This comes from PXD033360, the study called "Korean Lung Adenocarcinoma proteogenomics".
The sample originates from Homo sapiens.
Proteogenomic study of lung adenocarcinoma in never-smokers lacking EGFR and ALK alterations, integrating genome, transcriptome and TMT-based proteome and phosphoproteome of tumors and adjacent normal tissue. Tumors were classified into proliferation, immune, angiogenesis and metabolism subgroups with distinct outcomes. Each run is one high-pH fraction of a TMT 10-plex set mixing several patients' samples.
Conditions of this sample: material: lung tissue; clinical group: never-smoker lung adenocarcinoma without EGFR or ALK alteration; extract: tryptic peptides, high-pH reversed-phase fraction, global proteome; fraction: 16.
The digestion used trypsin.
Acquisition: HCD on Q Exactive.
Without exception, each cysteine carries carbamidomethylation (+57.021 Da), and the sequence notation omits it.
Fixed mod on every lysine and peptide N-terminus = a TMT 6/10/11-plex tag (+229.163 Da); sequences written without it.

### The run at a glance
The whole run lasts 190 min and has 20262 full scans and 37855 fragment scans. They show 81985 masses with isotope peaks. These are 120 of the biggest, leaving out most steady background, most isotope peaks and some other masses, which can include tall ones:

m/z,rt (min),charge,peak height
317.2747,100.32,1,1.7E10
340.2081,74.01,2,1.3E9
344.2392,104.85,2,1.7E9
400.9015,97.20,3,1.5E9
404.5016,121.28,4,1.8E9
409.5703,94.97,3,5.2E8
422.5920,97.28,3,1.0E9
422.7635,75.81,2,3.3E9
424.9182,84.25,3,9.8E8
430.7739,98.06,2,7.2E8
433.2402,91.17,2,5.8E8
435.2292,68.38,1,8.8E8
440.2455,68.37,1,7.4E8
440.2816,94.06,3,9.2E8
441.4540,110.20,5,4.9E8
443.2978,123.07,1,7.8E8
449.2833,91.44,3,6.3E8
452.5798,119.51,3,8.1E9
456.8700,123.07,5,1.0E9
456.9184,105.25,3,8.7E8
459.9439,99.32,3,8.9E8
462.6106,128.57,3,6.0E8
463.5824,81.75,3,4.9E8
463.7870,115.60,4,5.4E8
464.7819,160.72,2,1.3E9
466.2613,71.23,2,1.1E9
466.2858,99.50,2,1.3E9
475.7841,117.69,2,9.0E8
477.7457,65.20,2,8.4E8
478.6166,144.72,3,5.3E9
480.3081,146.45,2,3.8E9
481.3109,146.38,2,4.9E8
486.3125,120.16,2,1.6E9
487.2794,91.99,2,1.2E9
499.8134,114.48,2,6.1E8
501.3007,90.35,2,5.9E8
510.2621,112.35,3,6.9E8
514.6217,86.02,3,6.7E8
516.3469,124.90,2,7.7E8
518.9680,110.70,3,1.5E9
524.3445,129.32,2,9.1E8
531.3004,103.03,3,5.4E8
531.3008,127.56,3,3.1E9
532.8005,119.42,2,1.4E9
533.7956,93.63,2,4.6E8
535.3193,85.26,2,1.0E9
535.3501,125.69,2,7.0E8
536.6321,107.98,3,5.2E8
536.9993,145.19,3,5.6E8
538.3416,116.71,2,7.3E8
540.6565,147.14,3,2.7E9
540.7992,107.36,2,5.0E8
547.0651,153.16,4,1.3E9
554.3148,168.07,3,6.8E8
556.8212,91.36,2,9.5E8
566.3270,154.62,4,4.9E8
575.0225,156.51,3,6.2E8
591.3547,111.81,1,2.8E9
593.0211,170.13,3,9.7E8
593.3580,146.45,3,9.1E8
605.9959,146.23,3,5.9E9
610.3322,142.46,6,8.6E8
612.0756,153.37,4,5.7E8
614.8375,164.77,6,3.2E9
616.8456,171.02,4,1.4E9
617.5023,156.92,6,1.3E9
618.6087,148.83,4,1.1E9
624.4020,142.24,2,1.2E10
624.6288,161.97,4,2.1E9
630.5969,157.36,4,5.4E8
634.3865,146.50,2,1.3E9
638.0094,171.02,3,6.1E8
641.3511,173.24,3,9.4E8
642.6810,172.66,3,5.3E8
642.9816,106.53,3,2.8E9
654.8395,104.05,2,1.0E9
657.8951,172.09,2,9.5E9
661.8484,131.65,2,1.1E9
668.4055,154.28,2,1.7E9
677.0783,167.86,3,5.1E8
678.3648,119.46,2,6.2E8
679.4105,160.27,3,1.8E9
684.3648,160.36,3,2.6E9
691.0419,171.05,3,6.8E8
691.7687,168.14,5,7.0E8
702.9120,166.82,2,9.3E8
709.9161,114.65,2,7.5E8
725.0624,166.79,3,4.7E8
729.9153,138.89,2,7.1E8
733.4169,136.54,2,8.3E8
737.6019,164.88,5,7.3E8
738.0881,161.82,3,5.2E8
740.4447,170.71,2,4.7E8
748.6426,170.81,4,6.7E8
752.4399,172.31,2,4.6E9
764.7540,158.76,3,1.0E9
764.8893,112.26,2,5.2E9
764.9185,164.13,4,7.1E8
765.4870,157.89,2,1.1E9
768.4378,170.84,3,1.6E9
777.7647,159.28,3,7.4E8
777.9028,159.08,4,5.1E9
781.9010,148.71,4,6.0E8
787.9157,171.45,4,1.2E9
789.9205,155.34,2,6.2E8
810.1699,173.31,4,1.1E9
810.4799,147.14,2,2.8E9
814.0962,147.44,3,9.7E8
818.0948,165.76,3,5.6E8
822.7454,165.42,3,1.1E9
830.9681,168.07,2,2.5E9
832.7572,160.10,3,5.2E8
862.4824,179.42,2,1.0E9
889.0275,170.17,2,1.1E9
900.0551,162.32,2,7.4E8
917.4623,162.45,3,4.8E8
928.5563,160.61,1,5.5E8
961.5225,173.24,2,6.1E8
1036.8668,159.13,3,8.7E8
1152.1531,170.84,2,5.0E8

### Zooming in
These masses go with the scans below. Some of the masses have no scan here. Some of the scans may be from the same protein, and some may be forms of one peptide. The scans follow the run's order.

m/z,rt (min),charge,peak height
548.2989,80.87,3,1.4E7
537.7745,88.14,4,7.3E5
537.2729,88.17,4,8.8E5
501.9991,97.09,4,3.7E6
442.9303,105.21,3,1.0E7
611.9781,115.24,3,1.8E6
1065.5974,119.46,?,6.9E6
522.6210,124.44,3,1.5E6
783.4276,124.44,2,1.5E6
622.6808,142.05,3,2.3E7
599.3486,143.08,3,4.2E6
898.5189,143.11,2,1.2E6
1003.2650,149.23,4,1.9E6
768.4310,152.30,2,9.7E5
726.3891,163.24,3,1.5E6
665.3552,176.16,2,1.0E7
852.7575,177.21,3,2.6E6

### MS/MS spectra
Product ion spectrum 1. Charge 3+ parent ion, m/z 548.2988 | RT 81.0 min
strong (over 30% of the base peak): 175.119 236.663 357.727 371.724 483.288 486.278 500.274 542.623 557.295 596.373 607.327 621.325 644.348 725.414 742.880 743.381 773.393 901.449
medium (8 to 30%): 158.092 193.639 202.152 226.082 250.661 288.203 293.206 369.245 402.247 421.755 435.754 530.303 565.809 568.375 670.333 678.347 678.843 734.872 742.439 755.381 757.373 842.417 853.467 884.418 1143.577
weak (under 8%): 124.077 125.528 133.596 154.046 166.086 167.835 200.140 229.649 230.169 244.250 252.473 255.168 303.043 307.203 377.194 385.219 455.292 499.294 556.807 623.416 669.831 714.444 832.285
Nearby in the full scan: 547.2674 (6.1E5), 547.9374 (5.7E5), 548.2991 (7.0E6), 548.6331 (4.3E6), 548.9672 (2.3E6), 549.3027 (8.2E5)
Fragment assignments:
175.119  y1
288.203  y2
402.247  y3
530.303  y4
644.348  y5
773.393  y6
901.449  y7
1143.577  y9
193.639  b1(2+)
250.661  b2(2+)
307.203  b3(2+)
742.439  b4
371.724  b4(2+)
435.754  b5(2+)
500.274  b6(2+)
557.295  b7(2+)
621.325  b8(2+)
678.347  b9(2+)
158.092  y1-17
385.219  y3-17
755.381  y6-18
884.418  y7-17
483.288  b2-17
596.373  b3-17
725.414  b4-17
853.467  b5-17
669.831  b9-17(2+)
714.444  a4
542.623  p-17(3+)
230.169  cleaved tag
670.333  b9-17(2+) isotope
678.843  b9(2+) isotope
Candidate: RNLEQENQNLR
Assignment confidence: confident
Lower-ranked matches: none

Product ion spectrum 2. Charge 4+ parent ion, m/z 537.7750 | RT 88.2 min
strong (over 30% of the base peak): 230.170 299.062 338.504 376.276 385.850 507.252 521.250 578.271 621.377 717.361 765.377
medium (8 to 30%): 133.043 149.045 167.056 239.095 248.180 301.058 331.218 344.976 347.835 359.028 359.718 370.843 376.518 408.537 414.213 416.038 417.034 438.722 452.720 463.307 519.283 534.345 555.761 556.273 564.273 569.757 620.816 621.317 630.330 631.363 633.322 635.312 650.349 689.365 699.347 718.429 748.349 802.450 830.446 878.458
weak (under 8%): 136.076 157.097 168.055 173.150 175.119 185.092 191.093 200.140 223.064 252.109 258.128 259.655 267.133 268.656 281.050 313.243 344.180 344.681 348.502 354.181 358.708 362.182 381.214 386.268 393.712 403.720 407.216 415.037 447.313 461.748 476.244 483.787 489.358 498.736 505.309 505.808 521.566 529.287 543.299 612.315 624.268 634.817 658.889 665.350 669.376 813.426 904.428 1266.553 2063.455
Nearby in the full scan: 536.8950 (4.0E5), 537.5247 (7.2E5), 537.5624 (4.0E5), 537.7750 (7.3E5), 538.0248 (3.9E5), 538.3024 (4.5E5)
Fragment assignments:
376.276  y1
268.656  y2(2+)
650.349  y3
765.377  y4
878.458  y5
386.268  b1
904.428  b5
452.720  b5(2+)
521.250  b6(2+)
347.835  b6(3+)
578.271  b7(2+)
385.850  b7(3+)
634.817  b8(2+)
519.283  y2-17
633.322  y3-17
748.349  y4-17
569.757  b7-17(2+)
133.043  immonium C(cam)
230.170  cleaved tag
Candidate: RCPTCHNIIDNCK at M+2
Assignment confidence: confident
Lower-ranked matches: none

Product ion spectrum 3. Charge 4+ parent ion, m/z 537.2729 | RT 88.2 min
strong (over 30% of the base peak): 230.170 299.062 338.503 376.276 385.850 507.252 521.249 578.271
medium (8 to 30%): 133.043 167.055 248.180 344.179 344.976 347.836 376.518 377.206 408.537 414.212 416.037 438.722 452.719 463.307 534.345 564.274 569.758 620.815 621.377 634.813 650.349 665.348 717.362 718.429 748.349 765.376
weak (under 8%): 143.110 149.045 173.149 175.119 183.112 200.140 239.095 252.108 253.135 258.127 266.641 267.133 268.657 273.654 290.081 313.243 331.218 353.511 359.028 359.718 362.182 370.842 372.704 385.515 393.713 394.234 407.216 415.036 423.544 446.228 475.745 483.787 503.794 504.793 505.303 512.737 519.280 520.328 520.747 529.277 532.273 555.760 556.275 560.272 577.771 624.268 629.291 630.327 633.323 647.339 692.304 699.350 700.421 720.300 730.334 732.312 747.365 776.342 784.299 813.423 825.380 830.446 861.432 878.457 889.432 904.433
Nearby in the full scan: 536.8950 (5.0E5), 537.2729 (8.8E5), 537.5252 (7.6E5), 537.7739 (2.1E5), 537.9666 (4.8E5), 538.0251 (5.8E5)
Fragment assignments:
376.276  y1
268.657  y2(2+)
650.349  y3
765.376  y4
878.457  y5
273.654  b2(2+)
372.704  b4(2+)
904.433  b5
452.719  b5(2+)
521.249  b6(2+)
347.836  b6(3+)
578.271  b7(2+)
385.850  b7(3+)
634.813  b8(2+)
423.544  b8(3+)
519.280  y2-17
633.323  y3-17
747.365  y4-18
748.349  y4-17
861.432  y5-17
529.277  b2-17
512.737  b6-17(2+)
569.758  b7-17(2+)
133.043  immonium C(cam)
230.170  cleaved tag
Candidate: RCPTCHNIIDNCK
Assignment confidence: confident
Lower-ranked matches: none

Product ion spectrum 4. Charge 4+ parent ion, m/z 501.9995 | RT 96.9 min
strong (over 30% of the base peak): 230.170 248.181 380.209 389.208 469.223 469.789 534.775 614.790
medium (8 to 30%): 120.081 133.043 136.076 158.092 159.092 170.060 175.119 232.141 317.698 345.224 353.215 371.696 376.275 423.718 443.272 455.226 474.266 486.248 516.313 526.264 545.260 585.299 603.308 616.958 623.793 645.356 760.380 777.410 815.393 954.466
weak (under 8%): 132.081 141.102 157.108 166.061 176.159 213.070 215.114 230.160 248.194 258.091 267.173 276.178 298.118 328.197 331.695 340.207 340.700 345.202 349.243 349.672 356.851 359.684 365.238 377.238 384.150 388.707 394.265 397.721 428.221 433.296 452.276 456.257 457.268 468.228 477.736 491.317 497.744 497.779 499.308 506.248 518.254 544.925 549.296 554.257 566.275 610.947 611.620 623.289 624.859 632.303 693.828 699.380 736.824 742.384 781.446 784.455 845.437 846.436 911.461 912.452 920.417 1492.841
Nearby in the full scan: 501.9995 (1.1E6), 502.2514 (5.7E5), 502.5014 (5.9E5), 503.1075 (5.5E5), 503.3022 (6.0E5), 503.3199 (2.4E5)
Fragment assignments:
175.119  y1
232.141  y2
345.224  y3
474.266  y4
603.308  y5
380.209  y6(2+)
486.248  y8(2+)
534.775  y9(2+)
356.851  y9(3+)
614.790  y10(2+)
736.824  y12(2+)
377.238  b1
267.173  b2(2+)
331.695  b3(2+)
777.410  b4
389.208  b4(2+)
469.223  b5(2+)
566.275  b7(2+)
623.793  b8(2+)
468.228  b9(3+)
554.257  b11(3+)
157.108  y1-18
158.092  y1-17
215.114  y2-17
328.197  y3-17
456.257  y4-18
585.299  y5-18
742.384  y6-17
371.696  y6-17(2+)
954.466  y8-17
477.736  y8-17(2+)
526.264  y9-17(2+)
516.313  b2-17
645.356  b3-17
760.380  b4-17
920.417  b5-17
349.243  a1
497.744  p-17(4+)
258.091  internal CP
120.081  immonium F
133.043  immonium C(cam)
230.170  cleaved tag
Candidate: FREDCPPDREELGR
Assignment confidence: confident
Lower-ranked matches: none

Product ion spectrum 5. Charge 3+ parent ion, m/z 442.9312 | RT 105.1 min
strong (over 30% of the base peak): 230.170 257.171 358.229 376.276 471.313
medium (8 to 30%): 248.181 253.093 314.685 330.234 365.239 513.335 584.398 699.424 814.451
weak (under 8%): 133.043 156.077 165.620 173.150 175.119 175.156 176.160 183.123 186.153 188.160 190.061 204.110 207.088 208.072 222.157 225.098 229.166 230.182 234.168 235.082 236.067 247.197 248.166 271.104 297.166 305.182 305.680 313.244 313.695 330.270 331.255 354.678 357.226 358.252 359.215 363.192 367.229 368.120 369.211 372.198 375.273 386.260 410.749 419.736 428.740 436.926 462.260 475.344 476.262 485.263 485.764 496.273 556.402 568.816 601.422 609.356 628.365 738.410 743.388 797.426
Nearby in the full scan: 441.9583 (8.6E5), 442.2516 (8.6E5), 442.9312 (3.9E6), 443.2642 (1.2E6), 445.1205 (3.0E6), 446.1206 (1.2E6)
Fragment assignments:
376.276  y1
513.335  y2
257.171  y2(2+)
628.365  y3
314.685  y3(2+)
743.388  y4
372.198  y4(2+)
428.740  y5(2+)
358.229  b1
471.313  b2
584.398  b3
699.424  b4
814.451  b5
476.262  b6(2+)
305.680  y3-18(2+)
363.192  y4-18(2+)
419.736  y5-18(2+)
797.426  b5-17
330.234  a1
556.402  a3
436.926  p-18(3+)
225.098  internal DH-28
253.093  internal DH
368.120  internal DDH
230.170  cleaved tag
Candidate: QLLDDHK
Assignment confidence: confident
Lower-ranked matches: none

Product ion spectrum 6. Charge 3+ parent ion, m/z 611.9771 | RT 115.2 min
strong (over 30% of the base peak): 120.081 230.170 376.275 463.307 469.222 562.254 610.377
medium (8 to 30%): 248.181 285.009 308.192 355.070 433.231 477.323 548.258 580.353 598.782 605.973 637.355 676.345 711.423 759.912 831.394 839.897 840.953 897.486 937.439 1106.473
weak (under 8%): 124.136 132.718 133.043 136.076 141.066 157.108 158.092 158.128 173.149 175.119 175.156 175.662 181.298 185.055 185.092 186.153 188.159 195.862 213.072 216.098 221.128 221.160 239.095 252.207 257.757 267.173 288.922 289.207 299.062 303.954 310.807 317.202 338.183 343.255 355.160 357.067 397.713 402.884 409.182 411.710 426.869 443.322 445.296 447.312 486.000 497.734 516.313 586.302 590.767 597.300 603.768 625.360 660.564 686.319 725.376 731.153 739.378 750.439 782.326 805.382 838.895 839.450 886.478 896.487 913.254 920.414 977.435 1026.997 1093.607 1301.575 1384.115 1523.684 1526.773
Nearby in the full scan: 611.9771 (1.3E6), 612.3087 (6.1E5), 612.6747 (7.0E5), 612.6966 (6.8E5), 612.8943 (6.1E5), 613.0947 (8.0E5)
Fragment assignments:
376.275  y1
463.307  y2
610.377  y3
711.423  y4
897.486  y6
267.173  b2(2+)
411.710  b4(2+)
937.439  b5
469.222  b5(2+)
497.734  b6(2+)
562.254  b7(2+)
686.319  b9(2+)
445.296  y2-18
516.313  b2-17
676.345  b3-17
338.183  b3-18(2+)
805.382  b4-17
920.414  b5-17
977.435  b6-17
1106.473  b7-17
603.768  b8-18(2+)
605.973  p-18(3+)
120.081  immonium F
133.043  immonium C(cam)
230.170  cleaved tag
Candidate: FRCEDGETFSK
Assignment confidence: confident
Lower-ranked matches: none

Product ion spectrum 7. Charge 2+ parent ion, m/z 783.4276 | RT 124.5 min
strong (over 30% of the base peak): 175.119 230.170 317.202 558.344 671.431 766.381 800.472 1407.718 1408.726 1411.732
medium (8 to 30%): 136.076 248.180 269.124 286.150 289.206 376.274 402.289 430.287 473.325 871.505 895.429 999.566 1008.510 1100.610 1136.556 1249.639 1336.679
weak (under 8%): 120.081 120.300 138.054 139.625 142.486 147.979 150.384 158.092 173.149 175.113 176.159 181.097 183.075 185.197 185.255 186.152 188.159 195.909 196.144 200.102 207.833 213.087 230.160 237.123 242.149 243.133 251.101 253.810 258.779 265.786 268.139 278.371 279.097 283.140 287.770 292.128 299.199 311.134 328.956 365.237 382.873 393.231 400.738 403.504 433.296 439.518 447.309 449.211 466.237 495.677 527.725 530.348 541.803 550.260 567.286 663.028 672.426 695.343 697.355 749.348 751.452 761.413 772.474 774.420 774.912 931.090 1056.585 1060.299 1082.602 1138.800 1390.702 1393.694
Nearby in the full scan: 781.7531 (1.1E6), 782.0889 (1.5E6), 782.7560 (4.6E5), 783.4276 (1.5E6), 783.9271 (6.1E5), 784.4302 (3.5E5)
Fragment assignments:
175.119  y1
466.237  y3
567.286  y4
695.343  y5
766.381  y6
895.429  y7
1008.510  y8
1136.556  y9
1249.639  y10
317.202  b1
430.287  b2
558.344  b3
671.431  b4
800.472  b5
871.505  b6
999.566  b7
1100.610  b8
158.092  y1-17
286.150  y2-17
449.211  y3-17
550.260  y4-17
749.348  y6-17
1082.602  b8-18
289.206  a1
402.289  a2
530.348  a3
772.474  a5
774.420  p-18(2+)
774.912  p-17(2+)
200.102  internal AQ
242.149  internal LQ
243.133  internal LE
292.128  internal YQ
136.076  immonium Y
230.170  cleaved tag
Candidate: SLQLEAQTYQR
Assignment confidence: confident
Lower-ranked matches: none

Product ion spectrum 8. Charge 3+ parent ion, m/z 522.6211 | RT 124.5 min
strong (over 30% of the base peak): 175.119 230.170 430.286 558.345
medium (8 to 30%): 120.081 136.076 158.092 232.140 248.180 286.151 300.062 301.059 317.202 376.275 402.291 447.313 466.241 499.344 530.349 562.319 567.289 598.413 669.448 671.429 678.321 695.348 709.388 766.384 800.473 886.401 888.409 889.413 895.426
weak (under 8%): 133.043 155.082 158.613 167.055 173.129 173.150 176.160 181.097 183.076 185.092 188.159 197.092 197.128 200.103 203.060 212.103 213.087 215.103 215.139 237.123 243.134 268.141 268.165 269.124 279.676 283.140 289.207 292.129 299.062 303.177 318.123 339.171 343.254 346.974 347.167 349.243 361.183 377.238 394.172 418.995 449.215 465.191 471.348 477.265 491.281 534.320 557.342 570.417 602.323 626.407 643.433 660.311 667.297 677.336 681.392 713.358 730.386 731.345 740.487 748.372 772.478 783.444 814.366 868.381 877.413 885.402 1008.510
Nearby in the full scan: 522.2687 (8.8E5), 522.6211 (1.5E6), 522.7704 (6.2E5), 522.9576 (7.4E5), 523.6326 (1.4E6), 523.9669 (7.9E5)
The same neutral mass as scan 7, at another charge and at about the same time. The peaks in common include scan 7's b5, y1, y3, y4, y5, y6, y7 and y8.
Fragment assignments:
175.119  y1
303.177  y2
466.241  y3
567.289  y4
695.348  y5
766.384  y6
895.426  y7
1008.510  y8
317.202  b1
430.286  b2
558.345  b3
671.429  b4
800.473  b5
158.092  y1-17
286.151  y2-17
449.215  y3-17
677.336  y5-18
678.321  y5-17
339.171  y5-18(2+)
748.372  y6-18
877.413  y7-18
783.444  b5-17
289.207  a1
402.291  a2
530.349  a3
643.433  a4
772.478  a5
200.103  internal AQ
215.139  internal LE-28
243.134  internal LE
292.129  internal YQ
136.076  immonium Y
230.170  cleaved tag
Candidate: SLQLEAQTYQR
Assignment confidence: confident
Lower-ranked matches: none
Probable co-eluting peptide: FGGAFCR, charge 2, m/z 522.27; its peaks: b3 491.281, b4 562.319, y6 667.297, b5 709.388

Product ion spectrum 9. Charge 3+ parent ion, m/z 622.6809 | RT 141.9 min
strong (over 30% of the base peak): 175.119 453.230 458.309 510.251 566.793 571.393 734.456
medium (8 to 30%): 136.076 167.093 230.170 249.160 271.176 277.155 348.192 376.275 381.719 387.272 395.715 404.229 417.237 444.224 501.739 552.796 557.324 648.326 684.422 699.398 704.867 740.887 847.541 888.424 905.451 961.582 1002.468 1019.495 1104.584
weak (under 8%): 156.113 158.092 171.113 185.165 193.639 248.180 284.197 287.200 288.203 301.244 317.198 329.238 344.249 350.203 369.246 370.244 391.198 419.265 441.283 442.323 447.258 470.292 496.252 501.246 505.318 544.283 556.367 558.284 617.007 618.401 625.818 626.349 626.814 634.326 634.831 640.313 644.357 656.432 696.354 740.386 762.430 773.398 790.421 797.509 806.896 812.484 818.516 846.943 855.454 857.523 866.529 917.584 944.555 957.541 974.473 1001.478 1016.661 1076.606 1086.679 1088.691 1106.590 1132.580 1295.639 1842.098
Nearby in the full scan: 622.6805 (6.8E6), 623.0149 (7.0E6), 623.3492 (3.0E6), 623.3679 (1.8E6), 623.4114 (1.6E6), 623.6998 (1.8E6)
Fragment assignments:
175.119  y1
288.203  y2
387.272  y3
458.309  y4
571.393  y5
734.456  y6
847.541  y7
961.582  y8
1076.606  y9
740.887  y13(2+)
193.639  b1(2+)
790.421  b5
395.715  b5(2+)
905.451  b6
453.230  b6(2+)
1019.495  b7
510.251  b7(2+)
1132.580  b8
566.793  b8(2+)
1295.639  b9
648.326  b9(2+)
704.867  b10(2+)
740.386  b11(2+)
158.092  y1-17
271.176  y2-17
370.244  y3-17
441.283  y4-17
944.555  y8-17
470.292  b2-17
557.324  b3-17
644.357  b4-17
773.398  b5-17
888.424  b6-17
444.224  b6-18(2+)
1001.478  b7-18
1002.468  b7-17
501.246  b7-18(2+)
501.739  b7-17(2+)
558.284  b8-17(2+)
696.354  b10-17(2+)
762.430  a5
1104.584  a8
617.007  p-17(3+)
171.113  internal AV
249.160  internal LY-28
277.155  internal LY
284.197  internal LAV
348.192  internal YLA
391.198  internal NLY
447.258  internal YLAV
136.076  immonium Y
230.170  cleaved tag
Candidate: RTSSEDNLYLAVLR
Assignment confidence: confident
Lower-ranked matches: none

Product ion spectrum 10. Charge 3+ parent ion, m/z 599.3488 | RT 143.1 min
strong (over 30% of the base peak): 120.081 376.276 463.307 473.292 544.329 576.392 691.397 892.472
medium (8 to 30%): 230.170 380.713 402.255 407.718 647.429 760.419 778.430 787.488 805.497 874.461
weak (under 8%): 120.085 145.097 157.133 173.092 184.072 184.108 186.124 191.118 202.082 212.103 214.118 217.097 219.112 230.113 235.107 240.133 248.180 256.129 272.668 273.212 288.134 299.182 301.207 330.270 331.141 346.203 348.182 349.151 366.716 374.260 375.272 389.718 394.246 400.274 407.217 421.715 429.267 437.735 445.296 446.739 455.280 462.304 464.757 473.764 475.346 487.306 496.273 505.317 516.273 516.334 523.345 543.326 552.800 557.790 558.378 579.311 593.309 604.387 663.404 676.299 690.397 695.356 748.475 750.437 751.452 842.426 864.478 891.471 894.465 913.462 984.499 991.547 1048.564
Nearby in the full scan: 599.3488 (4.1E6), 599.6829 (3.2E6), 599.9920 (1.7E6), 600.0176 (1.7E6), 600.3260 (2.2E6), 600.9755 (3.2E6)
Fragment assignments:
376.276  y1
463.307  y2
576.392  y3
647.429  y4
748.475  y5
805.497  y6
301.207  b1
402.255  b2
473.292  b3
544.329  b4
691.397  b5
778.430  b6
892.472  b7
991.547  b8
1048.564  b9
558.378  y3-18
787.488  y6-18
394.246  y6-18(2+)
455.280  b3-18
760.419  b6-18
874.461  b7-18
273.212  a1
374.260  a2
445.296  a3
516.334  a4
663.404  a5
750.437  a6
864.478  a7
145.097  internal TA-28
173.092  internal TA
184.072  internal SN-18
186.124  internal NV-28
191.118  internal AF-28
202.082  internal SN
212.103  internal GTA-18
214.118  internal NV
217.097  internal FS-18
219.112  internal AF
230.113  internal GTA
235.107  internal FS
331.141  internal FSN-18
349.151  internal FSN
120.081  immonium F
230.170  cleaved tag
Candidate: ATAAFSNVGTAISK
Assignment confidence: confident
Lower-ranked matches: none

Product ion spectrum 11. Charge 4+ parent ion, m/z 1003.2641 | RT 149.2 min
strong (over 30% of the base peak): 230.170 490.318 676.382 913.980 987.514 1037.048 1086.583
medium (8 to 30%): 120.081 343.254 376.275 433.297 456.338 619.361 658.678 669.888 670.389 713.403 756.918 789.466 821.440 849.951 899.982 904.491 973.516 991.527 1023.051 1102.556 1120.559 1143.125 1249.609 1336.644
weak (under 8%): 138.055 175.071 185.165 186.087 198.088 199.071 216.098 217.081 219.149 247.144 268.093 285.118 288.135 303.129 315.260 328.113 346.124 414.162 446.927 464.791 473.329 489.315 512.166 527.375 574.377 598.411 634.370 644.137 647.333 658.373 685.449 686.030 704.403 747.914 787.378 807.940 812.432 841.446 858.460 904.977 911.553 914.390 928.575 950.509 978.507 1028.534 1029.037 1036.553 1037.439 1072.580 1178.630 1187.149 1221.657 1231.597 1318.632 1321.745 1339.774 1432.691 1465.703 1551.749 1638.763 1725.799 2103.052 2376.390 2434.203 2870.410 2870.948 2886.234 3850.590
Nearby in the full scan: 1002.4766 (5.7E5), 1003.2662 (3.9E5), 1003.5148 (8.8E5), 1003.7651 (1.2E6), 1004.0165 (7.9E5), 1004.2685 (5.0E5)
Fragment assignments:
376.275  y1
433.297  y2
490.318  y3
619.361  y4
676.382  y5
789.466  y6
904.491  y7
991.527  y8
1120.559  y9
1249.609  y10
1336.644  y11
1638.763  y14
1725.799  y15
343.254  b1
456.338  b2
527.375  b3
598.411  b4
685.449  b5
928.575  b7
464.791  b7(2+)
634.370  b10(2+)
669.888  b11(2+)
713.403  b12(2+)
756.918  b13(2+)
821.440  b14(2+)
849.951  b15(2+)
913.980  b16(2+)
987.514  b17(2+)
1037.048  b18(2+)
1086.583  b19(2+)
1143.125  b20(2+)
658.373  y5-18
973.516  y8-18
1102.556  y9-18
1231.597  y10-18
1318.632  y11-18
911.553  b7-17
1321.745  b11-17
704.403  b12-18(2+)
747.914  b13-18(2+)
812.432  b14-18(2+)
904.977  b16-18(2+)
978.507  b17-18(2+)
1028.534  b18-17(2+)
315.260  a1
175.071  internal SS
186.087  internal GQ
198.088  internal SQ-18
199.071  internal SE-18
216.098  internal SQ
217.081  internal SE
219.149  internal FV-28
247.144  internal FV
285.118  internal SSQ-18
303.129  internal SSQ
328.113  internal SEE-18
346.124  internal SEE
120.081  immonium F
230.170  cleaved tag
670.389  b11(2+) isotope
1029.037  b18-17(2+) isotope
Candidate: LIAASSRPNQASSEGQFVVLSSSQSEESDLGEGGK
Assignment confidence: confident
Lower-ranked matches: none

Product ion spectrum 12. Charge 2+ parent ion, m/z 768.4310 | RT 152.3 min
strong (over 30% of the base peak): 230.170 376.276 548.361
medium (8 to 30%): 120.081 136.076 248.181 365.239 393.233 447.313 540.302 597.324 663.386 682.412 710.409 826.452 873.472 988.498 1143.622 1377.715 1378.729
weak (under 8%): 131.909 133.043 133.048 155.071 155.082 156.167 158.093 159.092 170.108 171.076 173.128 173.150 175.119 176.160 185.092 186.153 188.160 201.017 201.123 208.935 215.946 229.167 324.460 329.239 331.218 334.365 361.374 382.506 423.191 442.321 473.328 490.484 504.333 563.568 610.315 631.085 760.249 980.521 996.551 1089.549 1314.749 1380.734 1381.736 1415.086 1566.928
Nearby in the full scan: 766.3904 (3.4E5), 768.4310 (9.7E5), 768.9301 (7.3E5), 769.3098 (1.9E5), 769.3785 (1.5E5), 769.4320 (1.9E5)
Fragment assignments:
376.276  y1
447.313  y2
548.361  y3
663.386  y4
826.452  y5
996.551  y7
1143.622  y8
393.233  b1
540.302  b2
597.324  b3
710.409  b4
873.472  b5
988.498  b6
1089.549  b7
365.239  a1
682.412  a4
120.081  immonium F
136.076  immonium Y
230.170  cleaved tag
Candidate: YFGIYDTAK
Assignment confidence: confident
Lower-ranked matches: none

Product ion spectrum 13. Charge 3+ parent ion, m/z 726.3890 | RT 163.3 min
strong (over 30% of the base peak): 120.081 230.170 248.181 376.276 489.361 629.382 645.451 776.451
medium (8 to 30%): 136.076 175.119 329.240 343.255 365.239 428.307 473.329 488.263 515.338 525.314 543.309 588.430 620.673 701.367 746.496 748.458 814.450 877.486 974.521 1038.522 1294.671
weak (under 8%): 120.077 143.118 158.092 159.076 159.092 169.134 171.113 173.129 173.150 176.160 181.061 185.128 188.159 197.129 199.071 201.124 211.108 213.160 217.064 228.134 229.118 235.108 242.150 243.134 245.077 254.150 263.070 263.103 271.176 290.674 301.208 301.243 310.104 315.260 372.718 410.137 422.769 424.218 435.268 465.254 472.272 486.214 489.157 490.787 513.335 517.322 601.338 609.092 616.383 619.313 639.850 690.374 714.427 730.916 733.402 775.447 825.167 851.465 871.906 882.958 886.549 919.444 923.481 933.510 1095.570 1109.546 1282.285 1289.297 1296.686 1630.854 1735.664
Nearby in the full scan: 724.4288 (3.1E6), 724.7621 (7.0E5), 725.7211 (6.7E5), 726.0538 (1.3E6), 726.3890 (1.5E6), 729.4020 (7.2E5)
Fragment assignments:
376.276  y1
489.361  y2
588.430  y3
645.451  y4
746.496  y5
329.240  b1
428.307  b2
515.338  b3
629.382  b4
776.451  b5
923.481  b6
1038.522  b7
365.239  y5-17(2+)
974.521  b7-64
301.243  a1
748.458  a5
159.076  internal TG
213.160  internal VL
235.108  internal DF-28
245.077  internal DE
263.070  internal M[Oxidation]D
263.103  internal DF
410.137  internal FM[Oxidation]D
120.081  immonium F
230.170  cleaved tag
Candidate: VVSNFM[Oxidation]DFDETGVLK at M+2
Assignment confidence: confident
Lower-ranked matches: none

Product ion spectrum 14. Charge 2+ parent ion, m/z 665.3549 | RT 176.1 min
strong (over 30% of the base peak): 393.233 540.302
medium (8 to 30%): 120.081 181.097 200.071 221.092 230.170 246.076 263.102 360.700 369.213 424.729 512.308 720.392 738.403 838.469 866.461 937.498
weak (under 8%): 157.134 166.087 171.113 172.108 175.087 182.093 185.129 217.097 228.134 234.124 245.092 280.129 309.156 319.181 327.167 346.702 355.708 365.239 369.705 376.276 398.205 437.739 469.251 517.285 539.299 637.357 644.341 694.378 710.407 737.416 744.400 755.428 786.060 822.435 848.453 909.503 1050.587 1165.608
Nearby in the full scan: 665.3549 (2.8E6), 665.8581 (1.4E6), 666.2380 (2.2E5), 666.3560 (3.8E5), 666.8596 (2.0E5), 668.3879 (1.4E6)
Fragment assignments:
166.087  y1
280.129  y2
393.233  b1
540.302  b2
637.357  b3
738.403  b4
866.461  b5
937.498  b6
1050.587  b7
263.102  y2-17
720.392  b4-18
848.453  b5-18
365.239  a1
512.308  a2
710.407  a4
838.469  a5
909.503  a6
157.134  internal AL-28
185.129  internal AL
228.134  internal LN
309.156  internal PTQ-18
327.167  internal PTQ
398.205  internal PTQA
120.081  immonium F
230.170  cleaved tag
Candidate: YFPTQALNF
Assignment confidence: confident
Lower-ranked matches: none

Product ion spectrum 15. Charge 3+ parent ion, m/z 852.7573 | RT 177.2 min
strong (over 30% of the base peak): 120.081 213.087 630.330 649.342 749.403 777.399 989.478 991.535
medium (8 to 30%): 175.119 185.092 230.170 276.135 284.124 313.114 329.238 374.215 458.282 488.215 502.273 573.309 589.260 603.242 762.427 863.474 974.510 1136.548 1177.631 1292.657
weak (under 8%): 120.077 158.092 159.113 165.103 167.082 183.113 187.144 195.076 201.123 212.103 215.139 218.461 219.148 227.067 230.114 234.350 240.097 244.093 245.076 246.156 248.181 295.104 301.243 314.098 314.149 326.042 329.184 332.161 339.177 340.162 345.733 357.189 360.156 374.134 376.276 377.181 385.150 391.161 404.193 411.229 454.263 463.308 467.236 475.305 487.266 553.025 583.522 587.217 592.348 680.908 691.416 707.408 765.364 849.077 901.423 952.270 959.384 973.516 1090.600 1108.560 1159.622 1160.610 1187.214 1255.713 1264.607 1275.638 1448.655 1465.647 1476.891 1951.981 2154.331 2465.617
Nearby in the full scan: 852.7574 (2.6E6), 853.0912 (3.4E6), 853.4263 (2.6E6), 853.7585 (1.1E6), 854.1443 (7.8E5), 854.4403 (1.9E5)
Fragment assignments:
175.119  y1
246.156  y2
374.215  y3
502.273  y4
649.342  y5
762.427  y6
863.474  y7
991.535  y8
1090.600  y9
1177.631  y10
1292.657  y11
329.238  b1
458.282  b2
573.309  b3
630.330  b4
777.399  b5
989.478  b7
1136.548  b8
1264.607  b9
158.092  y1-17
357.189  y3-17
973.516  y8-18
974.510  y8-17
487.266  y8-18(2+)
1159.622  y10-18
1160.610  y10-17
1275.638  y11-17
1448.655  b11-18
301.243  a1
749.403  a5
185.092  internal PD-28
187.144  internal TL-28
212.103  internal QT-18
213.087  internal PD
215.139  internal TL
227.067  internal ED-18
230.114  internal QT
244.093  internal QD
245.076  internal ED
276.135  internal FQ
329.184  internal VQT
360.156  internal FPD
391.161  internal DFQ
404.193  internal FQQ
488.215  internal PDFQ
603.242  internal PDFQD
120.081  immonium F
230.170  cleaved tag
Candidate: VEDGFPDFQDSVQTLFQQAR
Assignment confidence: confident
Lower-ranked matches: none

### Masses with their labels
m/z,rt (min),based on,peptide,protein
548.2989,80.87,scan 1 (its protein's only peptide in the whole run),RNLEQENQNLR,POF1B (rests on one peptide)
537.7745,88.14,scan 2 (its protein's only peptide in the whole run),RCPTCHNIIDNCK at M+2,NT5C3A (rests on one peptide)
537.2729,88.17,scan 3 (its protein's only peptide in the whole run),RCPTCHNIIDNCK,NT5C3A (rests on one peptide)
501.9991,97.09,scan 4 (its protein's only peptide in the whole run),FREDCPPDREELGR,GFER (rests on one peptide)
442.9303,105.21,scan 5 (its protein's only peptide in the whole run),QLLDDHK,BCKDK (rests on one peptide)
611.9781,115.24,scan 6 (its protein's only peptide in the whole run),FRCEDGETFSK,CCN1 (rests on one peptide)
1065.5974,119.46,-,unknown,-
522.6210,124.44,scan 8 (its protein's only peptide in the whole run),SLQLEAQTYQR,ARIH2 (rests on one peptide)
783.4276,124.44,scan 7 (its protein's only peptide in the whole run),SLQLEAQTYQR,ARIH2 (rests on one peptide)
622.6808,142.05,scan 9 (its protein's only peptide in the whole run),RTSSEDNLYLAVLR,PLEC (rests on one peptide)
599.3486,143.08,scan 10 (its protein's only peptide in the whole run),ATAAFSNVGTAISK,TPD52L1 (rests on one peptide)
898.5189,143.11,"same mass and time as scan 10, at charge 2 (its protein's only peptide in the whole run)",ATAAFSNVGTAISK,TPD52L1 (rests on one peptide)
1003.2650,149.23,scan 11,LIAASSRPNQASSEGQFVVLSSSQSEESDLGEGGK,APPL1
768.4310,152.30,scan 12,YFGIYDTAK,SLC25A5
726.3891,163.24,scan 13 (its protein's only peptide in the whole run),VVSNFM[Oxidation]DFDETGVLK at M+2,NT5C3A (rests on one peptide)
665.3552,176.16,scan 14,YFPTQALNF,SLC25A5 (or a close relative)
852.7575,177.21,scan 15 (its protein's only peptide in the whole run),VEDGFPDFQDSVQTLFQQAR,NAB1 (rests on one peptide)

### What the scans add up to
- Scans 2, 3 and 13: 2 peptides of Cytosolic 5'-nucleotidase 3A (NT5C3A, Q9H0P0). These scans cover residues 102-114 and 226-240 of its 336 residues.
- Scans 12 and 14: 2 peptides of ADP/ATP translocase 2 (SLC25A5, P05141). These scans cover residues 81-89 and 191-199 of its 298 residues. 1 of the peptides could also come from a close relative.